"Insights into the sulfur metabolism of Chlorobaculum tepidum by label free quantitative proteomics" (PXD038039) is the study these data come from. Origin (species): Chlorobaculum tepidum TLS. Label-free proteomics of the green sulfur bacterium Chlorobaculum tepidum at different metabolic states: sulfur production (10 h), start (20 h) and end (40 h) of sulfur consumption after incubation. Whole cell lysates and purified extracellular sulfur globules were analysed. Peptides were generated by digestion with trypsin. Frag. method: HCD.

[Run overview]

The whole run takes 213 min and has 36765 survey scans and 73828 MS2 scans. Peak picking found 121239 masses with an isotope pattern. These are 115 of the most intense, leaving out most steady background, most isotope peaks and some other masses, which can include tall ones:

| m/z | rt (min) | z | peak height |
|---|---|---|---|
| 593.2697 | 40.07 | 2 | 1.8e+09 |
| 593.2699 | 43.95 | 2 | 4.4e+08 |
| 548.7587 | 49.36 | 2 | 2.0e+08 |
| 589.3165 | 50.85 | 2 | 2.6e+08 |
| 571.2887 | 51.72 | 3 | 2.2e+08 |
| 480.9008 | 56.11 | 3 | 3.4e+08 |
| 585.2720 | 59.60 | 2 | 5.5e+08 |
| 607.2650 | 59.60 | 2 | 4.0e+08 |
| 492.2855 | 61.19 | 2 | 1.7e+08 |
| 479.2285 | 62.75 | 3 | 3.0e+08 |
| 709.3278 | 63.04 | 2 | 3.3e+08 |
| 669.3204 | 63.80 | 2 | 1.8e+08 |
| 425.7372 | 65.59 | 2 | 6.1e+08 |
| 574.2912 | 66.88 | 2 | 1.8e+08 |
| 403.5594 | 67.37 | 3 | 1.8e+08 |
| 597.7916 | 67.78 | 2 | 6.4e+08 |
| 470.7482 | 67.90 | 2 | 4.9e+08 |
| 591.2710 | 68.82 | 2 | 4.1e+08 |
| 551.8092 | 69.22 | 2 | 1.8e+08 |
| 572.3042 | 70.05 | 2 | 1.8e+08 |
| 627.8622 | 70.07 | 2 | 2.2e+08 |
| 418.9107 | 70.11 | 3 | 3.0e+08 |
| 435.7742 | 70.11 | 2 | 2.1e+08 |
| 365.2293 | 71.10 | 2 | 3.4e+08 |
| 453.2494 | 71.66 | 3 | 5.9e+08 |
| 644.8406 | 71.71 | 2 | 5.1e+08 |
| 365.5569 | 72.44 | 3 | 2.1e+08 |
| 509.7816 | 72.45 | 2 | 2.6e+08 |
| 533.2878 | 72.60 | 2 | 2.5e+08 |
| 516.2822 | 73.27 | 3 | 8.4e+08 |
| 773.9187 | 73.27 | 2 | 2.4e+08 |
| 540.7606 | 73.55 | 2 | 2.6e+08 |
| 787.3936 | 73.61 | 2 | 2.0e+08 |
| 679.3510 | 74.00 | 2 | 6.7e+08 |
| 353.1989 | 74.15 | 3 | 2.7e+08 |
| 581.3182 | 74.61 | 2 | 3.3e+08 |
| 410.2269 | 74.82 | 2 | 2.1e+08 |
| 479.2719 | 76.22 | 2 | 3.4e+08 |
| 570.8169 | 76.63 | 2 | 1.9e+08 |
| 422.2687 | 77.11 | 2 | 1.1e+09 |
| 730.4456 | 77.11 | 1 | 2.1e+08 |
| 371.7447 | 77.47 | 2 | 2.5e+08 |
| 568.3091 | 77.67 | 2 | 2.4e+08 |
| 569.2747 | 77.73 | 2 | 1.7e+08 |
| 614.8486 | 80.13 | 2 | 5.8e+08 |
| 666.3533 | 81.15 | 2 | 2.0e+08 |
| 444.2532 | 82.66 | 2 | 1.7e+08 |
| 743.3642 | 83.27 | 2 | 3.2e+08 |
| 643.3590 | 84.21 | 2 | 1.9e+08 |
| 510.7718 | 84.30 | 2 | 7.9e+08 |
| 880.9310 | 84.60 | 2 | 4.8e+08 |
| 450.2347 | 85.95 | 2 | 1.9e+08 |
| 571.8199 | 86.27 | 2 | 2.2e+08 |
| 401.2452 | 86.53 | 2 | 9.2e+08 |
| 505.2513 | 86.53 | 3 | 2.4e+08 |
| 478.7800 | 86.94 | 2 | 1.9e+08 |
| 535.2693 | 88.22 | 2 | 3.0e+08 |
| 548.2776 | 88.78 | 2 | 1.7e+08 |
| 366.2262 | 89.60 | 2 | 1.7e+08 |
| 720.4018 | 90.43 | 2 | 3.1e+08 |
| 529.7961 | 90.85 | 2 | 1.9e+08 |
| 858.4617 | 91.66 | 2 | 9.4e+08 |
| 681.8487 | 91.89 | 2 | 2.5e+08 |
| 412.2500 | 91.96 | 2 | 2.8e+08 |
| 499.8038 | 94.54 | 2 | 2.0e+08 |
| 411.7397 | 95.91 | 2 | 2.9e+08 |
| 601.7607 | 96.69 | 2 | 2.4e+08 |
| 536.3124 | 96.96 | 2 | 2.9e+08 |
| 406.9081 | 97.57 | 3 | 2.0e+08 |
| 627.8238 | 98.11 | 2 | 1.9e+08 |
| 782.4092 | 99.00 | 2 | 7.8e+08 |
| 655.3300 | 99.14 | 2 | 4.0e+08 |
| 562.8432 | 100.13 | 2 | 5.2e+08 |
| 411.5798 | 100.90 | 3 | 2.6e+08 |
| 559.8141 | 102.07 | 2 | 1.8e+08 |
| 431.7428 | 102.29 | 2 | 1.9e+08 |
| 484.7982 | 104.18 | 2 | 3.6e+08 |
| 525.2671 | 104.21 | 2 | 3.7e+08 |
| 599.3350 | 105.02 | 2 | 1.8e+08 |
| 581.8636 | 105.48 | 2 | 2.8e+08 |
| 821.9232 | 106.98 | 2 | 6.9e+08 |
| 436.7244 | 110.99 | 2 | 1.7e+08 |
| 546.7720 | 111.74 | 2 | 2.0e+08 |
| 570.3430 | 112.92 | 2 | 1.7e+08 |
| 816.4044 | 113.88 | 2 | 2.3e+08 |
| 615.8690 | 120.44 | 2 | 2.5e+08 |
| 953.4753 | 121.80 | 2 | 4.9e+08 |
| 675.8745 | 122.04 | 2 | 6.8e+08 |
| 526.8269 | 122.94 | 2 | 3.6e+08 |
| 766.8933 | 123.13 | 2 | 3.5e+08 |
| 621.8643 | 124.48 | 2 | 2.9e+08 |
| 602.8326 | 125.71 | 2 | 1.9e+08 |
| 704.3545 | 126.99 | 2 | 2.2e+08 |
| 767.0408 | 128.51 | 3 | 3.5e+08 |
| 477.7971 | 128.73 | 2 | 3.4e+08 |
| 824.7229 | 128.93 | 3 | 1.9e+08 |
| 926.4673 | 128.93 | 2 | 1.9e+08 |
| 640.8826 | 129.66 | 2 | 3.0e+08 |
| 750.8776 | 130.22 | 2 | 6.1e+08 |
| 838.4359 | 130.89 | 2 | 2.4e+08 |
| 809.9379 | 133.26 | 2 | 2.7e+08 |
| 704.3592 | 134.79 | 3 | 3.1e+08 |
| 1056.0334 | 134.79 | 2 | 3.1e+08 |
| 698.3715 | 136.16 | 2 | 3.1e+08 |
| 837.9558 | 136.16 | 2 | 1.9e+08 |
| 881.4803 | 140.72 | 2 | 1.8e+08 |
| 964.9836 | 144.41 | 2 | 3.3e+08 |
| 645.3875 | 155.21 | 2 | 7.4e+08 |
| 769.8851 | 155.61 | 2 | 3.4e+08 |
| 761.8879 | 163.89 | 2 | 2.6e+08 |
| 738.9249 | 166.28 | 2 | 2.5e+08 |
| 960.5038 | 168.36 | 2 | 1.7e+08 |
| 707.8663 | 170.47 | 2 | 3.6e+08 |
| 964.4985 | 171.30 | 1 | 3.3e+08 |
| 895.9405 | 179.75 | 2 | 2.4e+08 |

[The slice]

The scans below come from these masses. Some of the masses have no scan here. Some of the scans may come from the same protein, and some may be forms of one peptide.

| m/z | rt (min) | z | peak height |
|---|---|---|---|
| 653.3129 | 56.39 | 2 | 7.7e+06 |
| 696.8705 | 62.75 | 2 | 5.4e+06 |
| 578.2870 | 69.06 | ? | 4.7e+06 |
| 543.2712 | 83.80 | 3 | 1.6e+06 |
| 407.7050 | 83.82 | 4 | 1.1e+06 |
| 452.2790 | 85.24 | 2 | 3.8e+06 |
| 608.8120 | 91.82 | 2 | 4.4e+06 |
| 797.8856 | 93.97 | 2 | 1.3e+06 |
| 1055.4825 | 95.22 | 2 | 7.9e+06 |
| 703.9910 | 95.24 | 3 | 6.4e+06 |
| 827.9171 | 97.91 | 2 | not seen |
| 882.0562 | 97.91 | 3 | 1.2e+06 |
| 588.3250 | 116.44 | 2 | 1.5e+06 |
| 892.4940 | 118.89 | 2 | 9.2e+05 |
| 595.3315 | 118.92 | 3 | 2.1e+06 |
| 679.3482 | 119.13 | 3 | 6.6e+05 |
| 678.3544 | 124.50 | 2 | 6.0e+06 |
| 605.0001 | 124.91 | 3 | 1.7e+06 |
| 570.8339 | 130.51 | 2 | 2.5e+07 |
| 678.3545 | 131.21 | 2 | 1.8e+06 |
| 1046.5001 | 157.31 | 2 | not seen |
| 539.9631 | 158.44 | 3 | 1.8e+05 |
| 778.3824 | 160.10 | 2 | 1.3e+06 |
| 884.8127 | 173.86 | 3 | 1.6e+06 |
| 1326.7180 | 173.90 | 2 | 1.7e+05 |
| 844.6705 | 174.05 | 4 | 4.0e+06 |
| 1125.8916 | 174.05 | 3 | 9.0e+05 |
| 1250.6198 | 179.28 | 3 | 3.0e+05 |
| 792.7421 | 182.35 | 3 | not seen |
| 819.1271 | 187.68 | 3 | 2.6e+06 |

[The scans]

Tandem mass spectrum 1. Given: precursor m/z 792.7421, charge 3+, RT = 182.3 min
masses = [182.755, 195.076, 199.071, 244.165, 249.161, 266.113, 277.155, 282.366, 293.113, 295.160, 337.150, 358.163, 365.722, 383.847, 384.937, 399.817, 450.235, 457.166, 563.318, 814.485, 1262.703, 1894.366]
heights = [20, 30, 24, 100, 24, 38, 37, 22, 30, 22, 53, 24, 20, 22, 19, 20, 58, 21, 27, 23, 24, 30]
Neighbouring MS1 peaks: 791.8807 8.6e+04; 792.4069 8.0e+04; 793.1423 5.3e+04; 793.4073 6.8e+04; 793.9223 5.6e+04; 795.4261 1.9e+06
Best hit: no peptide assigned

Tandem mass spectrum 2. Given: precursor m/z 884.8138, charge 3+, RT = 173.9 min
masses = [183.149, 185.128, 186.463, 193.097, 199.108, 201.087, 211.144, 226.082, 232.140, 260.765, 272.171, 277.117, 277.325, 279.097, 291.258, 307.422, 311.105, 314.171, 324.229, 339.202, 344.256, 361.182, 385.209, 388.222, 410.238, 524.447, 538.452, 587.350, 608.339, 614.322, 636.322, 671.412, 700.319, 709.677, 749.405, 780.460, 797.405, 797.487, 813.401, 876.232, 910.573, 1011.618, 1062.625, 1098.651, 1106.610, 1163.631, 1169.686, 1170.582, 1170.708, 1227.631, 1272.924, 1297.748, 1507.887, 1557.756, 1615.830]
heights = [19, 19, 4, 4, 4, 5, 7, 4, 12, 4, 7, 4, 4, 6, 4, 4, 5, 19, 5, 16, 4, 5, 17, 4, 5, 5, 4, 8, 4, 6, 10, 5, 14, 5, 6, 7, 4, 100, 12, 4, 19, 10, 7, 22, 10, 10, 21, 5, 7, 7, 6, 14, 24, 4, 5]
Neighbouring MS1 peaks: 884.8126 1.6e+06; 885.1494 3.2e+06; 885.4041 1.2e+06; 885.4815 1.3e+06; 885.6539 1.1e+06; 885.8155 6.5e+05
Best hit: ALEAVGYENPTPIQASTIPLLLEGR
Probability correct: 99%
Next best: none close
Matched peaks:
  797.487 y7
  1507.887 y14
  1098.651 y10
  1169.686 y11
  183.149 internal-PI-CO
  910.573 y8
  314.171 b3
  185.128 b2
  385.209 b4
  339.202 internal-PIQ
  1297.748 y12
  232.140 y2
  1011.618 y9
  587.350 y5
  780.460 y7-NH3
  211.144 internal-PI
  361.182 y3
  201.087 internal-EA
  324.229 internal-IPL
  410.238 internal-PIQA
  608.339 internal-PTPIQA
  199.108 internal-PT

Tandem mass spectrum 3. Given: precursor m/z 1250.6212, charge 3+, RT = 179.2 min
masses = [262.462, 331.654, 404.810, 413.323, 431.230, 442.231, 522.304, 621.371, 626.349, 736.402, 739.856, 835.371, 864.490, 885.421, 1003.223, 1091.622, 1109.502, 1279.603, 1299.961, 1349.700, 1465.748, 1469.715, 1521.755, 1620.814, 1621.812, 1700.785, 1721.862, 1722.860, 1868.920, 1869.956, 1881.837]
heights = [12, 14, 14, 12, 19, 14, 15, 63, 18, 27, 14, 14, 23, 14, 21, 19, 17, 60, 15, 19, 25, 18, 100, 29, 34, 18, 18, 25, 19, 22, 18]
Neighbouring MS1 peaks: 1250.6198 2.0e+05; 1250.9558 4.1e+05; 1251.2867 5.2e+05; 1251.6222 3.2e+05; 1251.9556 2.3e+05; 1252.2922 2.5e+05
Best hit: VAAAEALWHSENPASFSLFTVGDEENLKDVFSIR
Probability correct: 90%
Next best: none close
Matched peaks:
  1521.755 y13
  621.371 y5
  1279.603 b12
  1621.812 y14 isotope
  1620.814 y14
  736.402 y6
  1722.860 y15 isotope
  864.490 y7
  1349.700 y11
  1868.920 y16
  1091.622 y9
  1469.715 y26^2+
  1721.862 y15
  626.349 b7
  522.304 y4
  442.231 b5

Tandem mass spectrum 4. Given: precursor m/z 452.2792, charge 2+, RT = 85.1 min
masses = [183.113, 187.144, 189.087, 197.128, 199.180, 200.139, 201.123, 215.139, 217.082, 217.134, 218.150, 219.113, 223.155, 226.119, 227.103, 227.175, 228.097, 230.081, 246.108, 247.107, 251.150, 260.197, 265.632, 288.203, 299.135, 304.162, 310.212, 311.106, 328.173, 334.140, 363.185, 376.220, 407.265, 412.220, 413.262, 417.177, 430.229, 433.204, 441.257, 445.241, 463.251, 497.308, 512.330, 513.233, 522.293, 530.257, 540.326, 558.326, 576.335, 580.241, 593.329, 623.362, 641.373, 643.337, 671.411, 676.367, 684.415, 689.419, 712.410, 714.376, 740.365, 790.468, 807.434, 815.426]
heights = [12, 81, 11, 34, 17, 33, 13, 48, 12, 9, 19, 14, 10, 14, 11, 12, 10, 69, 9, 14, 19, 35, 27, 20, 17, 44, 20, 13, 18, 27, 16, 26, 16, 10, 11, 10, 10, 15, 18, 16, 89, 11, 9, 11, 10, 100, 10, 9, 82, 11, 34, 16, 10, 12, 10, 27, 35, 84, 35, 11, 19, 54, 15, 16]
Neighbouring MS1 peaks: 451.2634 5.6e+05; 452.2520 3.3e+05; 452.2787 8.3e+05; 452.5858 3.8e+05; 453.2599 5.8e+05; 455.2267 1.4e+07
Best hit: LTLLSGTAK
Probability correct: 99%
Next best: none close
Matched peaks:
  463.251 y5
  689.419 y7
  576.335 y6
  187.144 a2
  790.468 y8
  215.139 b2
  197.128 b2-H2O
  200.139 y2-H2O
  376.220 y4
  310.212 b3-H2O
  218.150 y2
  445.241 y5-H2O
  201.123 y2-NH3
  671.411 y7-H2O
  228.097 internal-SGT-H2O
  558.326 y6-H2O
  246.108 internal-SGT
Further peaks fit a co-eluting peptide: GRNLVTALPEER, 3+, precursor 452.25. Ions: y2 304.162, b3 328.173, y3 433.204, b4 441.257, y4 530.257, b5 540.326, b6 641.373, y5 643.337, b7 712.410, y6 714.376, y7 815.426

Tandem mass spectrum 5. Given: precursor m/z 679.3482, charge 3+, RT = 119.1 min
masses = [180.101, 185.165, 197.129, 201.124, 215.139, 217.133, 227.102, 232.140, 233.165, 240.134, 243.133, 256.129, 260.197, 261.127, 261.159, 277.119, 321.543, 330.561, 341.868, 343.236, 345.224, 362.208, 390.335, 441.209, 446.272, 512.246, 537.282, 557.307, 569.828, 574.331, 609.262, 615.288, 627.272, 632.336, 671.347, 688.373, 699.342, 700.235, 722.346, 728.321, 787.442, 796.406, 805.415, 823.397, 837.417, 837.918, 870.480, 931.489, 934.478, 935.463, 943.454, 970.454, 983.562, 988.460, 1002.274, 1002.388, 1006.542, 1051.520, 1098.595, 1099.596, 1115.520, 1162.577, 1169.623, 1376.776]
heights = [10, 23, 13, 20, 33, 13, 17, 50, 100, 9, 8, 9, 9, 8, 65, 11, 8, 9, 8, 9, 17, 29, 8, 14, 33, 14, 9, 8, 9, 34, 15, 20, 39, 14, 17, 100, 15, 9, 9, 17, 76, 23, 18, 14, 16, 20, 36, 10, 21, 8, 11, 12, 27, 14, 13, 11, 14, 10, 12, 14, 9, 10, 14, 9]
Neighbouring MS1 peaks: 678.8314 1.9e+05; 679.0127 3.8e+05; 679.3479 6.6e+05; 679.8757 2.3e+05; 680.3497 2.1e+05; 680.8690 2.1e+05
Best hit: FLTPGTGQADLM[+15.9949]VNQTIGR at M+1
Probability correct: 90%
Next best: none close
Matched peaks:
  688.373 y6
  233.165 a2
  787.442 y7
  261.159 b2
  232.140 y2
  870.480 y8-CH4SO
  574.331 y5
  446.272 y4
  215.139 internal-LT
  362.208 b3
  983.562 y9-CH4SO
  934.478 y8
  837.918 y16^2+ isotope
  805.415 y16-CH4SO^2+
  671.347 y6-NH3
  345.224 y3
  837.417 y16^2+
  1169.623 y11-CH4SO
  1099.596 y10-CH4SO isotope
  441.209 internal-PGTGQ
  512.246 internal-PGTGQA
  197.129 internal-LT-H2O
  1098.595 y10-CH4SO
  970.454 b10-H2O
  256.129 internal-TPG
  261.127 internal-LM[+15.9949]
  557.307 y5-NH3

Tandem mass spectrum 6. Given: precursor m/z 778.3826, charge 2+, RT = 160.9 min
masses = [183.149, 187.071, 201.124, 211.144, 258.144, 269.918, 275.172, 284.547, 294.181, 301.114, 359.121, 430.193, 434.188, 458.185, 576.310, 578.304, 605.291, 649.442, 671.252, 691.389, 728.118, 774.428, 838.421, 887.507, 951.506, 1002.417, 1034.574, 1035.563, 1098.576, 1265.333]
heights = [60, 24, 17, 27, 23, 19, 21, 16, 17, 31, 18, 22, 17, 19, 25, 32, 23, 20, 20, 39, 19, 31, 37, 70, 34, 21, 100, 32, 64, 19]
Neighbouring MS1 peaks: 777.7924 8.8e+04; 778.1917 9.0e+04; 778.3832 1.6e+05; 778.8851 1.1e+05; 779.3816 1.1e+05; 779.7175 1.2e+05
Best hit: DADGVFLM[+15.9949]LGQFAR
Probability correct: 99%
Next best: none close
Matched peaks:
  1034.574 y9-CH4SO
  887.507 y8-CH4SO
  1098.576 y9
  691.389 y6
  838.421 y7
  951.506 y8
  578.304 y5
  774.428 y7-CH4SO
  187.071 b2
  430.193 a5
  458.185 b5
  359.121 b4

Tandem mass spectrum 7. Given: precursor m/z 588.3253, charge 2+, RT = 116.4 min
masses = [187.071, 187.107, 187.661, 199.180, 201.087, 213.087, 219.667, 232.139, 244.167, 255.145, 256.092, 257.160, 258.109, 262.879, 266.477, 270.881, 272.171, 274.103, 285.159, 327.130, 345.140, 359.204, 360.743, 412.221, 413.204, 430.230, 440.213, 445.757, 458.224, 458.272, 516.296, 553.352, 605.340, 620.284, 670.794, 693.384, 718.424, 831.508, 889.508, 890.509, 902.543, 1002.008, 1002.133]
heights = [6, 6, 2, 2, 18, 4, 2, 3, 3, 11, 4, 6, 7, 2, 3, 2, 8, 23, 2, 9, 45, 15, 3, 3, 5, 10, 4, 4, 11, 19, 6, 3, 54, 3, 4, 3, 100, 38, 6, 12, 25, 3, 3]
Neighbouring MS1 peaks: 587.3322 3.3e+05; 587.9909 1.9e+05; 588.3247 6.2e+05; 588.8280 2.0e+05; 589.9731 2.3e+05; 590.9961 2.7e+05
Best hit: SGEAILFVSPR
Probability correct: 99%
Next best: none close
Matched peaks:
  718.424 y6
  605.340 y5
  345.140 b4
  831.508 y7
  902.543 y8
  274.103 b3
  458.272 y4
  201.087 internal-EA
  359.204 y3
  255.145 y2-NH3
  458.224 b5
  430.230 a5
  327.130 b4-H2O
  272.171 y2
  258.109 internal-GEA
  187.071 internal-GE
  187.107 internal-VS
  516.296 y9^2+
  256.092 b3-H2O
  440.213 b5-H2O

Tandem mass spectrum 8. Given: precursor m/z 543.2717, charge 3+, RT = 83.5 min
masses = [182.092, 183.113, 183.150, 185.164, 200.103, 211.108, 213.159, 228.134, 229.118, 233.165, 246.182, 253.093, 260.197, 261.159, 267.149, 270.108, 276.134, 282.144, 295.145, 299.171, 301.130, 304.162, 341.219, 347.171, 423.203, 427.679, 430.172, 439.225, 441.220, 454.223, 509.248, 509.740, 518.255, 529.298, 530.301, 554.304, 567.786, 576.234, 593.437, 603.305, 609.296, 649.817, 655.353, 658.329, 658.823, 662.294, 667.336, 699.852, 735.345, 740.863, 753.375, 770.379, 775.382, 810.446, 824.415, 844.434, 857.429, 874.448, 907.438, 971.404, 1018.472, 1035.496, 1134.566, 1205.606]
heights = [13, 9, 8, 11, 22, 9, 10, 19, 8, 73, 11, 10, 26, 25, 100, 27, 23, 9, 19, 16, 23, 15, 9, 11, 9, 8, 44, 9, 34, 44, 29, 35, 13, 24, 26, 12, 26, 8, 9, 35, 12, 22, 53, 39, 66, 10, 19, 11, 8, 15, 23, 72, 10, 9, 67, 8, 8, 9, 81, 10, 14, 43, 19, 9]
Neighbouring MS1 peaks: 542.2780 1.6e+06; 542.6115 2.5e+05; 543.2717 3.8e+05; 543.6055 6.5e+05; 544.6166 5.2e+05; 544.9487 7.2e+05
Best hit: FFQAVQHDTLHER
Probability correct: 99%
Next best: none close
Matched peaks:
  267.149 a2
  907.438 y7
  770.379 y6
  658.823 y11-NH3^2+
  655.353 y5
  454.223 y7^2+
  1035.496 y8
  658.329 y11-H2O^2+
  603.305 y10^2+
  509.740 y8-NH3^2+
  441.220 y3
  509.248 y8-H2O^2+
  567.786 y9^2+
  276.134 internal-FQ
  200.103 internal-QA
  1134.566 y9
  228.134 internal-VQ
  295.145 b2
  667.336 y11^2+
  299.171 internal-QAV
  740.863 y12^2+
  304.162 y2
  1018.472 y8-NH3
  518.255 y8^2+
  554.304 y4
  347.171 internal-FQA
  253.093 internal-HD
  423.203 b3
  1205.606 y10

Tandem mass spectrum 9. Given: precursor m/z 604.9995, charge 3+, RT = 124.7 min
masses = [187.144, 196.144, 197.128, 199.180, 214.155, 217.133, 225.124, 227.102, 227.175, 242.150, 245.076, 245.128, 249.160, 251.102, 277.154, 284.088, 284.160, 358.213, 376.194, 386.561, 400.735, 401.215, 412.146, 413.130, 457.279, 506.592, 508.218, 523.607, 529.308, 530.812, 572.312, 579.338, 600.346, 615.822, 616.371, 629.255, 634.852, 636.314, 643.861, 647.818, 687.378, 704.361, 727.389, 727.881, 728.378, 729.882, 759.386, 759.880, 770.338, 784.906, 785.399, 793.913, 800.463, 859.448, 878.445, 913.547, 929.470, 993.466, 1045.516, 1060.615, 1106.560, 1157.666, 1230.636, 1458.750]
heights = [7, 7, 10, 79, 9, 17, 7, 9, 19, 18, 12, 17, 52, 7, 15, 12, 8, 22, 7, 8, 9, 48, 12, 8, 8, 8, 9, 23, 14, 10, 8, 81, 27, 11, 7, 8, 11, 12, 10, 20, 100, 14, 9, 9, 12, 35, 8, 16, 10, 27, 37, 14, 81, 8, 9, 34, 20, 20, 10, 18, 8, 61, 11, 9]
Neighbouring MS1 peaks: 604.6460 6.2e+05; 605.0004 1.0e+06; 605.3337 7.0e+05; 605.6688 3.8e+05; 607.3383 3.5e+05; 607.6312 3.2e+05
Best hit: LLQGDEPFLLSAKPER
Probability correct: 99%
Next best: none close
Matched peaks:
  687.378 y6
  800.463 y7
  579.338 y10^2+
  199.180 a2
  1157.666 y10
  401.215 y3
  785.399 y14-NH3^2+
  729.882 y13^2+
  913.547 y8
  784.906 y14-H2O^2+
  600.346 y5
  358.213 internal-PFL
  227.175 b2
  242.150 internal-LQ
  1060.615 y9
  217.133 internal-PF-CO
  245.128 internal-PF
  529.308 y4
  793.913 y14^2+
  245.076 internal-DE
  634.852 y11-H2O^2+
  530.812 y9^2+
  643.861 y11^2+
  214.155 internal-LQ-CO
  227.102 internal-EP
  400.735 y7^2+
  1458.750 y13
  457.279 y8^2+
Further peaks fit a co-eluting peptide: YLQLSTIDELKDM[+15.9949]AR, 3+, precursor 604.65. Ions: b2 277.154, y4 508.218, y5 636.314, y7 878.445, y8 993.466

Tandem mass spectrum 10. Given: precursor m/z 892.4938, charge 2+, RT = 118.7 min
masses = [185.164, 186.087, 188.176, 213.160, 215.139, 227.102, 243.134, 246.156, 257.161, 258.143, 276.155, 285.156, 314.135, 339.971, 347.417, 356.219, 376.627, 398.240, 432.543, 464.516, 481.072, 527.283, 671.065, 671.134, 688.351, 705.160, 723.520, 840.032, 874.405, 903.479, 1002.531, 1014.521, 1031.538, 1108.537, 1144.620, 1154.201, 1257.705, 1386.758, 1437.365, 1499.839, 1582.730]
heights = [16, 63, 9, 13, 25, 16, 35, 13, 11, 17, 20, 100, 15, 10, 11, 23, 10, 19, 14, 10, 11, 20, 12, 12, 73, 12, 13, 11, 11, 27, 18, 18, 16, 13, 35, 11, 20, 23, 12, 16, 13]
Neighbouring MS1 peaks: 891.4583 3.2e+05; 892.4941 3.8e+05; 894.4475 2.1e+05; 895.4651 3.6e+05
Best hit: NAVIELLQSKPESVEK
Probability correct: 99%
Next best: none close
Matched peaks:
  285.156 b3
  688.351 y6
  186.087 b2
  243.134 internal-IE
  1144.620 y10
  903.479 y8
  215.139 internal-IE-CO
  1386.758 y12
  356.219 internal-IEL
  527.283 b5
  276.155 y2
  1257.705 y11
  398.240 b4
  258.143 y2-H2O
  1031.538 y9
  1499.839 y13
  185.164 internal-VI-CO
  227.102 internal-PE
  314.135 internal-PES
  213.160 internal-VI
  257.161 a3

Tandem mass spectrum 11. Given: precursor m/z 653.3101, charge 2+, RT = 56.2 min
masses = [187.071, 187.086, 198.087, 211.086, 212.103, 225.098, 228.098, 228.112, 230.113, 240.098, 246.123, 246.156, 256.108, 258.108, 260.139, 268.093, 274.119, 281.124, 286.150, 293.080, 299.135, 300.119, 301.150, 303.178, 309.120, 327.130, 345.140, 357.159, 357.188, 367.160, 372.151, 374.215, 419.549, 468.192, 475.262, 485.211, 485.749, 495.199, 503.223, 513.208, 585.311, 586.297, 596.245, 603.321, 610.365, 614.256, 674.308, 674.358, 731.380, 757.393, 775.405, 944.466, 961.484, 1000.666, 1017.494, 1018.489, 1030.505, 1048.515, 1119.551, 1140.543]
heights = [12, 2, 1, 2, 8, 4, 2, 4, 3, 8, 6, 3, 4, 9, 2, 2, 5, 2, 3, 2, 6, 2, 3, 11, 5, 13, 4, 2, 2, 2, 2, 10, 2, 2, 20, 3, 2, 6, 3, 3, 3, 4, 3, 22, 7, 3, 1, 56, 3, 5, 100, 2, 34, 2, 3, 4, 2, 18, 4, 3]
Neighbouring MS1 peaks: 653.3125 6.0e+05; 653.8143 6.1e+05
Best hit: EGASWTAQTAGAR
Probability correct: 99%
Next best: none close
Matched peaks:
  775.405 y8
  674.358 y7
  961.484 y9
  603.321 y6
  475.262 y5
  1048.515 y10
  327.130 b4-H2O
  187.071 b2
  303.178 y3
  374.215 y4
  258.108 b3
  240.098 b3-H2O
  246.123 internal-SW-CO
  757.393 y8-H2O
  274.119 internal-SW
  345.140 b4
  586.297 y6-NH3
  256.108 internal-SW-H2O
  1119.551 y11
  513.208 b5-H2O
  286.150 y3-NH3
  230.113 a3
  246.156 y2
  585.311 y6-H2O
  301.150 internal-TAQ
  614.256 b6-H2O
  357.188 y4-NH3
  944.466 y9-NH3
  1030.505 y10-H2O

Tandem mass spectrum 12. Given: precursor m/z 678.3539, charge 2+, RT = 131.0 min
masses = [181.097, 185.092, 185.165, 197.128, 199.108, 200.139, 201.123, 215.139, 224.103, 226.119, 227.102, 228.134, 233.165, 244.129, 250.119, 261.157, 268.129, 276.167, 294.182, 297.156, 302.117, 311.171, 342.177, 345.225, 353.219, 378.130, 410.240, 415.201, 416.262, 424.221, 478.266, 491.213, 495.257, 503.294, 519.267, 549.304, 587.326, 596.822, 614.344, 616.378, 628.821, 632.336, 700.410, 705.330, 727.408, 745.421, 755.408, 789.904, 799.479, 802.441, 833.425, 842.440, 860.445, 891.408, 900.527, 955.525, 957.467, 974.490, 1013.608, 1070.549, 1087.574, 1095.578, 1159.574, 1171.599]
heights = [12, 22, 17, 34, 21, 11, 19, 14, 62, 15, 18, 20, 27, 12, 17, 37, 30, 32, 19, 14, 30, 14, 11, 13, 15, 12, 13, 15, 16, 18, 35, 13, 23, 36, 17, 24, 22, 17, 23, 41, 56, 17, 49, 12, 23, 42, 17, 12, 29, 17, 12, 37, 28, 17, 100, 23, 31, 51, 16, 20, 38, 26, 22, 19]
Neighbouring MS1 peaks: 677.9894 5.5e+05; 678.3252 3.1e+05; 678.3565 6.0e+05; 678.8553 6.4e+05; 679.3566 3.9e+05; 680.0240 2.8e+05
Best hit: VPGM[+15.9949]LSFLAYNK
Probability correct: 99%
Next best: none close
Matched peaks:
  628.821 y11^2+
  842.440 y7
  261.157 y2
  478.266 y8^2+
  197.128 b2
  1095.578 y10-CH4SO
  955.525 y8
  495.257 y4
  1159.574 y10
  424.221 y3
  755.408 y6
  596.822 y11-CH4SO^2+
  244.129 y2-NH3
Further peaks fit a co-eluting peptide: GLGNITVLNLQGR, 2+, precursor 677.89. Ions: b3 228.134, b4 342.177, y5 587.326, y6 700.410, y7 799.479, y8 900.527, y9 1013.608

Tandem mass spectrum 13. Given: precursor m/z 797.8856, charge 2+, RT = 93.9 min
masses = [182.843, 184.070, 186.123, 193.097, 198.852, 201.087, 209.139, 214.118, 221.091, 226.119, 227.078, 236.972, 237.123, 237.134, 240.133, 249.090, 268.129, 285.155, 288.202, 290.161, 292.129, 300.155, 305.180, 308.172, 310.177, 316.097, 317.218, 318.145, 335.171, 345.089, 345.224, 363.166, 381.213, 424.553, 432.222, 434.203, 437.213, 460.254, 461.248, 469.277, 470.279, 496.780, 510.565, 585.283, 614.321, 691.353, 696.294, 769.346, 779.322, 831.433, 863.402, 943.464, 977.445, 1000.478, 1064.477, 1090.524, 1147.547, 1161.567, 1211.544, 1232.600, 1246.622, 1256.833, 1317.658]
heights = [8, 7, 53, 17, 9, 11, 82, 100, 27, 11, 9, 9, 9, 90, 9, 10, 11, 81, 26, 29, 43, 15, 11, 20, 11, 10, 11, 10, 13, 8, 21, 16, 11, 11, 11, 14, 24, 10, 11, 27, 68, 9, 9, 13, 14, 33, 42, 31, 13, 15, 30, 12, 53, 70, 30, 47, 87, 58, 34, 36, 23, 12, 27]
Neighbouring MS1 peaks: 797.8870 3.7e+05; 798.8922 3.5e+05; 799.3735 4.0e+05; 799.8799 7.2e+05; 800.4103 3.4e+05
Best hit: GYAAAALNGDMVQSAR
Probability correct: 99%
Next best: none close
Matched peaks:
  214.118 internal-AAA
  285.155 internal-LNG
  1161.567 y11
  977.445 y9
  1090.524 y10
  292.129 b3
  1232.600 y12
  691.353 y6
  863.402 y8
  221.091 b2
  193.097 a2
  363.166 b4
  434.203 b5
  335.171 a4
  461.248 y4

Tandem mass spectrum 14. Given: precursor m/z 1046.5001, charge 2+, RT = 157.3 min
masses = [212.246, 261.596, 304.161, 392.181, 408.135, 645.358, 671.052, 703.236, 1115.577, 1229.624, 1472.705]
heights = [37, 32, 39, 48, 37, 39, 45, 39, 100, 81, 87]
Best hit: IYDEVQDNPMLELVEER
Probability correct: 90%
Next best: none close
Matched peaks:
  1115.577 y9
  1472.705 y12
  1229.624 y10
  392.181 b3
  645.358 y5
  304.161 y2

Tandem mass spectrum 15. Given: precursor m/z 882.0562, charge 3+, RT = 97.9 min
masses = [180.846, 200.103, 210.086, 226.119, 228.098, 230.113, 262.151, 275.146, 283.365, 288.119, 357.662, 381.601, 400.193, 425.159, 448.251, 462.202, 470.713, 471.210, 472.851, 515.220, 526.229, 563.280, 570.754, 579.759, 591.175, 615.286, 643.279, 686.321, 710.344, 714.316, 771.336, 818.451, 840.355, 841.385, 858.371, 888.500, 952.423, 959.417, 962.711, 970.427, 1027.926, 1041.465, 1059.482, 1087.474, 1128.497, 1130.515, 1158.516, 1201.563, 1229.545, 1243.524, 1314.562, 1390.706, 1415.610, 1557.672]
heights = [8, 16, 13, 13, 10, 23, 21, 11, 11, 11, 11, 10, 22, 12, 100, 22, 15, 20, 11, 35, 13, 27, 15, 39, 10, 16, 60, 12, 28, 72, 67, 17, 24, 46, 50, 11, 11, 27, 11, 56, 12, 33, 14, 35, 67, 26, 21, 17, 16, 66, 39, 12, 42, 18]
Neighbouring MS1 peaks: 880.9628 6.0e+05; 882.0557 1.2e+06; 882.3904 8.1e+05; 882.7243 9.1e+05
Best hit: RQDDGAAGSTQAATADSAEMFDSVSR
Probability correct: 99%
Next best: none close
Matched peaks:
  448.251 y4
  714.316 b7
  1128.497 y10
  771.336 b8
  1243.524 y11
  643.279 b6
  970.427 y8
  858.371 b9
  841.385 y7
  1415.610 y13
  579.759 b12^2+
  1314.562 y12
  515.220 b4
  1087.474 b11
  1041.465 y9
  710.344 y6
  959.417 b10
  563.280 y5
  1130.515 a12
  840.355 b9-H2O
  230.113 internal-TQ
  400.193 b3
  262.151 y2
  1158.516 b12
  471.210 b10-H2O^2+
  1557.672 y15
  615.286 a6
  1229.545 b13
  200.103 internal-QA
  570.754 b12-H2O^2+
  1059.482 a11
  686.321 a7
  288.119 internal-TAD
  357.662 b7^2+
  952.423 y8-H2O

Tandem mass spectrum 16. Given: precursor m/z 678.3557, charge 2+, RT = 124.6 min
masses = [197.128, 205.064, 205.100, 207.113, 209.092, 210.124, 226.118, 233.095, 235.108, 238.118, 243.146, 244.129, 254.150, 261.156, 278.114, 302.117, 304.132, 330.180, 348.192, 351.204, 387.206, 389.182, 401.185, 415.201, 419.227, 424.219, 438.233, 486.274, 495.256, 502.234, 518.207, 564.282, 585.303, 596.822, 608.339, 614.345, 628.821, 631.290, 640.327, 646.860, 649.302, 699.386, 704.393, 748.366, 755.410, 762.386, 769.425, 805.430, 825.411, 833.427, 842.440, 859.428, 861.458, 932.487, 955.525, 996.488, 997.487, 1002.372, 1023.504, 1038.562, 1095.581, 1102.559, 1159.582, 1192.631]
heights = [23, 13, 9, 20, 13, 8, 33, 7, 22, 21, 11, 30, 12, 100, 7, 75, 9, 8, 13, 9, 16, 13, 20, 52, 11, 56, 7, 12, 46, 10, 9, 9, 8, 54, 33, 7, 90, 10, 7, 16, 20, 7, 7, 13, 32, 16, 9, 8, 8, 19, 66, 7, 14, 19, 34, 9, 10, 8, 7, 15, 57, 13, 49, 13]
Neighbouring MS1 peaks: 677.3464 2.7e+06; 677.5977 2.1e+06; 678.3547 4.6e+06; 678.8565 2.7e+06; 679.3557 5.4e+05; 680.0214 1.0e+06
The same precursor as scan 12, but 6 min earlier. Shared peaks include scan 12's y2, y3, y4, y6, y7, y8, y10 and y11^2+.
Best hit: VPGM[+15.9949]LSFLAYNK
Probability correct: 99%
Next best: none close
Matched peaks:
  261.156 y2
  628.821 y11^2+
  302.117 internal-PGM[+15.9949]
  842.440 y7
  1095.581 y10-CH4SO
  424.219 y3
  596.822 y11-CH4SO^2+
  415.201 internal-PGM[+15.9949]L
  1159.582 y10
  495.256 y4
  955.525 y8
  608.339 y5
  755.410 y6
  244.129 y2-NH3
  197.128 b2
  235.108 internal-SF
  649.302 internal-PGM[+15.9949]LSF
  207.113 internal-SF-CO
  401.185 b4
  932.487 b9
  1038.562 y9-CH4SO
  861.458 b8
  205.064 internal-GM[+15.9949]
  1192.631 y11-CH4SO
  1102.559 y9
  748.366 b7
  348.192 internal-LSF
  254.150 b3
  243.146 y2-H2O
  419.227 internal-SFLA
  502.234 internal-PGM[+15.9949]LS
  825.411 y7-NH3
  330.180 internal-LSF-H2O
  278.114 internal-YN

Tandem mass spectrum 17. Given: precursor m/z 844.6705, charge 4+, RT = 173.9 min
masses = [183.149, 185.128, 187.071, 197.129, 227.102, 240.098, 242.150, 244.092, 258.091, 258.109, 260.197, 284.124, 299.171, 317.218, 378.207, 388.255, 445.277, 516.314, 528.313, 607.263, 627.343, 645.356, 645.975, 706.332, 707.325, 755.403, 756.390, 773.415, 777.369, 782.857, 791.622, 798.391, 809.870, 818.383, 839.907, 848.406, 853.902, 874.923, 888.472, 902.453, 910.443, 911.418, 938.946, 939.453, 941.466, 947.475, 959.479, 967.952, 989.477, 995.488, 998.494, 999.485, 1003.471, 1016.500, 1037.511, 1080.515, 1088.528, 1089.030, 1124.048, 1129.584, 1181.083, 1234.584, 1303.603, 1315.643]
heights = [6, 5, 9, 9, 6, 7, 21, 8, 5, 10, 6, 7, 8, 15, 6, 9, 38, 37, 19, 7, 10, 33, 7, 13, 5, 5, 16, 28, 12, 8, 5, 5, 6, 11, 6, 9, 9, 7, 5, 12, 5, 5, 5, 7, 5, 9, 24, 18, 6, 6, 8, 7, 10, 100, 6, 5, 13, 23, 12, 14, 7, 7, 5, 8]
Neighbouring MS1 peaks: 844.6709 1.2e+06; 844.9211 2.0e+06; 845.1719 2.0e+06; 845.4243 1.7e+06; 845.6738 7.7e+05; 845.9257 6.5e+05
Best hit: GLAPEGWHVATDKEWQALADALGGEQEAGAGLK
Probability correct: 99%
Next best: none close
Matched peaks:
  1016.500 y11
  445.277 y5
  516.314 y6
  645.356 y7
  773.415 y8
  959.479 y10
  1089.030 b20^2+ isotope
  242.150 b3
  756.390 y8-NH3
  317.218 y3
  1129.584 y12
  1088.528 b20^2+
  706.332 internal-PEGWHV
  1124.048 b21^2+
  902.453 y9
  258.109 internal-EQ
  627.343 y7-H2O
  947.475 b9
  848.406 b8
  187.071 internal-EG
  388.255 y4
  299.171 internal-ALGG
  244.092 internal-GGE
  1315.643 y14
  998.494 y11-H2O
  939.453 b17^2+ isotope
  1234.584 b12
  240.098 internal-EQ-H2O
  607.263 internal-PEGWH
  284.124 internal-PEG
  227.102 internal-PE
  260.197 y2
  378.207 y8-H2O^2+
  995.488 b18^2+
  941.466 y10-H2O
  185.128 internal-LA
  755.403 y8-H2O
  938.946 b17^2+

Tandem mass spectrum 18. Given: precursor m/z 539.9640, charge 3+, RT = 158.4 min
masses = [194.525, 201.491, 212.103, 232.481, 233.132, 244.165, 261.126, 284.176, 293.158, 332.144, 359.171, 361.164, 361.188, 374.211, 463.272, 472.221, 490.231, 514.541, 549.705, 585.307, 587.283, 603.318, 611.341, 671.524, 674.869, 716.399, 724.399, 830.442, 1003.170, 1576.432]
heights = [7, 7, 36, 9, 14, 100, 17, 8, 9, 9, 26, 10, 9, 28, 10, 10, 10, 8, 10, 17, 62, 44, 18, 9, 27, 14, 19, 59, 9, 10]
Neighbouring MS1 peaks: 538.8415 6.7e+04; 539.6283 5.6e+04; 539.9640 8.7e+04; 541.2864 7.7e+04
Best hit: M[+15.9949]LLTQIAPNFLDPK at M+1
Probability correct: 90%
Next best: none close
Matched peaks:
  244.165 y2
  587.283 internal-PNFLD
  830.442 y7
  603.318 b5
  212.103 internal-PN
  374.211 b3
  359.171 internal-PNF
  585.307 b5-H2O
  261.126 b2
  233.132 a2
  716.399 b6
  490.231 internal-NFLD

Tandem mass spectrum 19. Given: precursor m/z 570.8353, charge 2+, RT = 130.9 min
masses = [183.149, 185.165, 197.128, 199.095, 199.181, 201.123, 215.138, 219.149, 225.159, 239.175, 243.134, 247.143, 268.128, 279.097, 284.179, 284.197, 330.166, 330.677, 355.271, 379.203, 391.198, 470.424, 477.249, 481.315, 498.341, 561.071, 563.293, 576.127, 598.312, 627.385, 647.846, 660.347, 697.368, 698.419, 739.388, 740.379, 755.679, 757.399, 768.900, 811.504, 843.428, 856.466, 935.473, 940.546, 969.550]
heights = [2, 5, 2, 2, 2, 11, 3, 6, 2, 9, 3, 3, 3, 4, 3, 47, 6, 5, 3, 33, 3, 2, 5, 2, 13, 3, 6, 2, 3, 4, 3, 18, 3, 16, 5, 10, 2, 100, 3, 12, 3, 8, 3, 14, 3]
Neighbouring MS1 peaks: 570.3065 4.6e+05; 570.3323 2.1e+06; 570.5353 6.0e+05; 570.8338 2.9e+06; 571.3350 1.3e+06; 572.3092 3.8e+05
Best hit: SLELAEPLLR
Probability correct: 98%
Next best: none close
Matched peaks:
  698.419 y6
  940.546 y8
  498.341 y4
  811.504 y7
  201.123 b2
  740.379 b7
  330.166 b3
  627.385 y5
  481.315 y4-NH3
Further peaks fit a co-eluting peptide: GILVPPGPFSR, 2+, precursor 570.33. Ions: b3 284.197, y5 563.293, y6 660.347, y7 757.399, y8 856.466, y9 969.550

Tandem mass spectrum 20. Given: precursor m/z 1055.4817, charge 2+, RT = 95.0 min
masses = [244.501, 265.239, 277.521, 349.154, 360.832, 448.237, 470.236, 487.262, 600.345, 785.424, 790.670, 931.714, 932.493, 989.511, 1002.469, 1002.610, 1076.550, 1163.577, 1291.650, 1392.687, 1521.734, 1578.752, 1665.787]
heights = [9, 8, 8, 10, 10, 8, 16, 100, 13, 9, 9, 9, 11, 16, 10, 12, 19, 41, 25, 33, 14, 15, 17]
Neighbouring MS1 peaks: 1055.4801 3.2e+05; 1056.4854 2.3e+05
Best hit: WGNSSGETQSSGFNALPSGAR
Probability correct: 99%
Next best: none close
Matched peaks:
  487.262 y5
  1163.577 y12
  1392.687 y14
  1291.650 y13
  1076.550 y11
  1665.787 y17
  989.511 y10
  470.236 y5-NH3
  1578.752 y16
  1521.734 y15
  600.345 y6
  932.493 y9
  785.424 y8

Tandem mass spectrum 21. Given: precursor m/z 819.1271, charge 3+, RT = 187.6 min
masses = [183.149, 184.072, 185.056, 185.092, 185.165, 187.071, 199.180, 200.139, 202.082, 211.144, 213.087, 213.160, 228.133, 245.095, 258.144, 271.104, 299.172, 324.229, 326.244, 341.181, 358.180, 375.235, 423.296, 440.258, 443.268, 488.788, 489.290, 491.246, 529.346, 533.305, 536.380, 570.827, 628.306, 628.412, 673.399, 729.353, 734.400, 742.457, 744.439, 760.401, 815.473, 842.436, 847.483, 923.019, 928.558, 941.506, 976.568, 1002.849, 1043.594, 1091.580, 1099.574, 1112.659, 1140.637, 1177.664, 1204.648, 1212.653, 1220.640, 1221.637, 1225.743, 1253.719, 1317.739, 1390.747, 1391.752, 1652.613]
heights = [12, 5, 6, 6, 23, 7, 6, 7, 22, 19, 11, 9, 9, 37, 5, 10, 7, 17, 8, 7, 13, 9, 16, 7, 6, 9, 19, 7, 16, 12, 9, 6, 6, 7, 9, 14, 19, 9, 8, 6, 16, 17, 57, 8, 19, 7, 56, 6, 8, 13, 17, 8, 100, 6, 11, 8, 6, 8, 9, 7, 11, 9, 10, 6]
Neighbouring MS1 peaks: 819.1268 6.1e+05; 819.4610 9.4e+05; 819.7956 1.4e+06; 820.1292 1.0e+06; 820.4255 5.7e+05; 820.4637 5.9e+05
Best hit: NSSPLLVILQGLEDPHNVGAIIR
Probability correct: 90%
Next best: none close
Matched peaks:
  976.568 y9
  202.082 b2
  324.229 internal-PLL
  529.346 y5
  423.296 internal-PLLV
  1391.752 y13 isotope
  271.104 b3-H2O
  1390.747 y13
  228.133 internal-VGA
  742.457 y7
  536.380 internal-PLLVI
  488.788 y9^2+
  1221.637 y11 isotope
  326.244 internal-LLV
  440.258 y8^2+
  628.412 y6
  299.172 internal-LQG
  185.056 b2-NH3
  1220.640 y11
  184.072 b2-H2O
Further peaks fit a co-eluting peptide: RVSPFFIPM[+15.9949]LIPDIAAGQISIR, 3+, precursor 819.79. Ions: y3 375.235, y6 673.399, b6 734.400, y7 744.439, y8 815.473, b7 847.483, y9 928.558, y11 1140.637, b10 1204.648, y12 1253.719, b11 1317.739

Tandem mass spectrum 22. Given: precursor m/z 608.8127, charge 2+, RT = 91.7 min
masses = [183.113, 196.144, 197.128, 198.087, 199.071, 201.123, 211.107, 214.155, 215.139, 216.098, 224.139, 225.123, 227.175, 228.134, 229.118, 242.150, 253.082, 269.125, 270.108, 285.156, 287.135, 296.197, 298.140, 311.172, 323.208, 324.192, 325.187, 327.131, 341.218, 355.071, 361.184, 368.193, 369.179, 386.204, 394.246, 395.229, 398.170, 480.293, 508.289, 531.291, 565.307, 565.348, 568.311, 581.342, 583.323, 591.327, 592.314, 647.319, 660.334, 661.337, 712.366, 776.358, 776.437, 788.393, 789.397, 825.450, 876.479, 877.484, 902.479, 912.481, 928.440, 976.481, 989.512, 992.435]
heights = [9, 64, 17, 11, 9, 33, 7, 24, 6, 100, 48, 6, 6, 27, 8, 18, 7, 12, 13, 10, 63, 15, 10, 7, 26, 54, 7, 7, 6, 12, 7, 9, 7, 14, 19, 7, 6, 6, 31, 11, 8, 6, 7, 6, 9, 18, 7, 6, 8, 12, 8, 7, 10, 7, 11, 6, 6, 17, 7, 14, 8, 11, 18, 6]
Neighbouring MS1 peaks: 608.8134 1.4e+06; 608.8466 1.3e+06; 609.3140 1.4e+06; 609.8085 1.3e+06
Best hit: DLSLQEGIGER
Probability correct: 99%
Next best: none close
Matched peaks:
  287.135 y2-NH3
  201.123 a2
  531.291 y5
  298.140 b3-H2O
  660.334 y6
  229.118 b2
  361.184 y3
  788.393 y7
  211.107 b2-H2O

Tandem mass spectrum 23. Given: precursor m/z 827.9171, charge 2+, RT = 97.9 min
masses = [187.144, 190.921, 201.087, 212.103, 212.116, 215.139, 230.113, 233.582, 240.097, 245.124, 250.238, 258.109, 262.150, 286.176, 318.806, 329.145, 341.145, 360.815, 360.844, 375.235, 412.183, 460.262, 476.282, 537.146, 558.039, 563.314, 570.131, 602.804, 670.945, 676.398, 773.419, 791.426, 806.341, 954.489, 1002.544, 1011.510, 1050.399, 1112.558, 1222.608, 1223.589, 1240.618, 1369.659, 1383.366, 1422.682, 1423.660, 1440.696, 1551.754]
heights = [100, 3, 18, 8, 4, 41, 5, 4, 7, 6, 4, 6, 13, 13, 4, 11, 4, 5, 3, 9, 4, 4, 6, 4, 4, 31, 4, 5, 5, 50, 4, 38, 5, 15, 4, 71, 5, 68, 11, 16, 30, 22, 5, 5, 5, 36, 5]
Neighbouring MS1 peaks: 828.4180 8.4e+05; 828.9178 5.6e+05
Best hit: TIAEQTGYDISTISR
Probability correct: 99%
Next best: none close
Matched peaks:
  187.144 a2
  1011.510 y9
  1112.558 y10
  676.398 y6
  215.139 b2
  791.426 y7
  1440.696 y13
  563.314 y5
  1240.618 y11
  1369.659 y12
  201.087 internal-AE
  1223.589 y11-NH3
  954.489 y8
  286.176 b3
  262.150 y2
  329.145 internal-AEQ
  1222.608 y11-H2O
  375.235 y3
  212.103 internal-QT-H2O
  240.097 internal-EQ-H2O
  476.282 y4
  258.109 internal-EQ
  245.124 y2-NH3
  230.113 internal-QT
  1422.682 y13-H2O
  1423.660 y13-NH3
  773.419 y7-H2O

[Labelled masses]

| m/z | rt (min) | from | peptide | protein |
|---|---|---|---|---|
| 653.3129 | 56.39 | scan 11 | EGASWTAQTAGAR | Fibrobacter succinogenes major paralogous domain-containing protein (Q8KGA8) |
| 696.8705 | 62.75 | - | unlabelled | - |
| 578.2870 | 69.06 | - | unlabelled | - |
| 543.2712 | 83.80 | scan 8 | FFQAVQHDTLHER | rpoN |
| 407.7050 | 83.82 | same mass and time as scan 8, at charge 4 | FFQAVQHDTLHER | rpoN |
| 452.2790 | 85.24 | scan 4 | LTLLSGTAK | SpoU rRNA methylase family protein (Q8KC03) |
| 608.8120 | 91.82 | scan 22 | DLSLQEGIGER | rpoN |
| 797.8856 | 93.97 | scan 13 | GYAAAALNGDMVQSAR | deaD-1 |
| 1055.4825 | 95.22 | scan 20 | WGNSSGETQSSGFNALPSGAR | Fibrobacter succinogenes major paralogous domain-containing protein (Q8KGA8) |
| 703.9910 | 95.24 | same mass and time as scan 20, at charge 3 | WGNSSGETQSSGFNALPSGAR | Fibrobacter succinogenes major paralogous domain-containing protein (Q8KGA8) |
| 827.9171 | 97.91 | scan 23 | TIAEQTGYDISTISR | rpoN |
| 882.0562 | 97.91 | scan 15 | RQDDGAAGSTQAATADSAEMFDSVSR | rpoN |
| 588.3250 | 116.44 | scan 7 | SGEAILFVSPR | deaD-1 |
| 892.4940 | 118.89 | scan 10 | NAVIELLQSKPESVEK | SpoU rRNA methylase family protein (Q8KC03) |
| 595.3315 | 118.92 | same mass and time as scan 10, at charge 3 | NAVIELLQSKPESVEK | SpoU rRNA methylase family protein (Q8KC03) |
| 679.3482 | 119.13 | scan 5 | FLTPGTGQADLM[+15.9949]VNQTIGR at M+1 | Uncharacterized protein (Q8KDL2) |
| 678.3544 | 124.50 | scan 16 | VPGM[+15.9949]LSFLAYNK | cydA |
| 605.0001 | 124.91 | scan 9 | LLQGDEPFLLSAKPER | deaD-1 |
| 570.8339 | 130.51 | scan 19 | SLELAEPLLR | deaD-1 |
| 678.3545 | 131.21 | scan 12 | VPGM[+15.9949]LSFLAYNK | cydA |
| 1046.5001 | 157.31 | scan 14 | IYDEVQDNPMLELVEER | rpoN |
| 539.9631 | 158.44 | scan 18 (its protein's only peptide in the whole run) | M[+15.9949]LLTQIAPNFLDPK at M+1 | Major intrinsic protein (Q8KCF0) (rests on one peptide) |
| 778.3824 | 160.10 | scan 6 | DADGVFLM[+15.9949]LGQFAR | Fibrobacter succinogenes major paralogous domain-containing protein (Q8KGA8) |
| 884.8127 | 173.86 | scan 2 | ALEAVGYENPTPIQASTIPLLLEGR | deaD-1 |
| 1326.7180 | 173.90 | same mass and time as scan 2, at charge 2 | ALEAVGYENPTPIQASTIPLLLEGR | deaD-1 |
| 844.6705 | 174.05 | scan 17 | GLAPEGWHVATDKEWQALADALGGEQEAGAGLK | Fibrobacter succinogenes major paralogous domain-containing protein (Q8KGA8) |
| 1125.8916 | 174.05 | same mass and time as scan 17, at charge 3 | GLAPEGWHVATDKEWQALADALGGEQEAGAGLK | Fibrobacter succinogenes major paralogous domain-containing protein (Q8KGA8) |
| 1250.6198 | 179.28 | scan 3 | VAAAEALWHSENPASFSLFTVGDEENLKDVFSIR | cydA |
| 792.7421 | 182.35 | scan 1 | unlabelled | - |
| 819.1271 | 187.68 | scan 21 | NSSPLLVILQGLEDPHNVGAIIR | SpoU rRNA methylase family protein (Q8KC03) |

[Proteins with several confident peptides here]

- Scans 2, 7, 9, 13 and 19: 5 peptides of ATP-dependent RNA helicase DeaD (deaD-1, Q8KET5). These scans cover residues 31-65, 290-305, 363-373 and 449-464 of its 657 residues.
- Scans 3, 12 and 16: 2 peptides of Cytochrome d ubiquinol oxidase, subunit I (cydA, Q8KBG9). These scans cover residues 253-298 of its 451 residues.
- Scans 4, 10 and 21: 3 peptides of SpoU rRNA methylase family protein (CT1627, Q8KC03). These scans cover residues 23-38, 72-80 and 105-127 of its 257 residues.
- Scans 6, 11, 17 and 20: 4 peptides of Fibrobacter succinogenes major paralogous domain-containing protein (CT0060, Q8KGA8). These scans cover residues 73-85, 112-144, 149-169 and 171-184 of its 226 residues.
- Scans 8, 14, 15, 22 and 23: 5 peptides of RNA polymerase sigma-54 factor (rpoN, Q8KD61). These scans cover residues 36-78, 112-124, 128-138 and 376-390 of its 484 residues.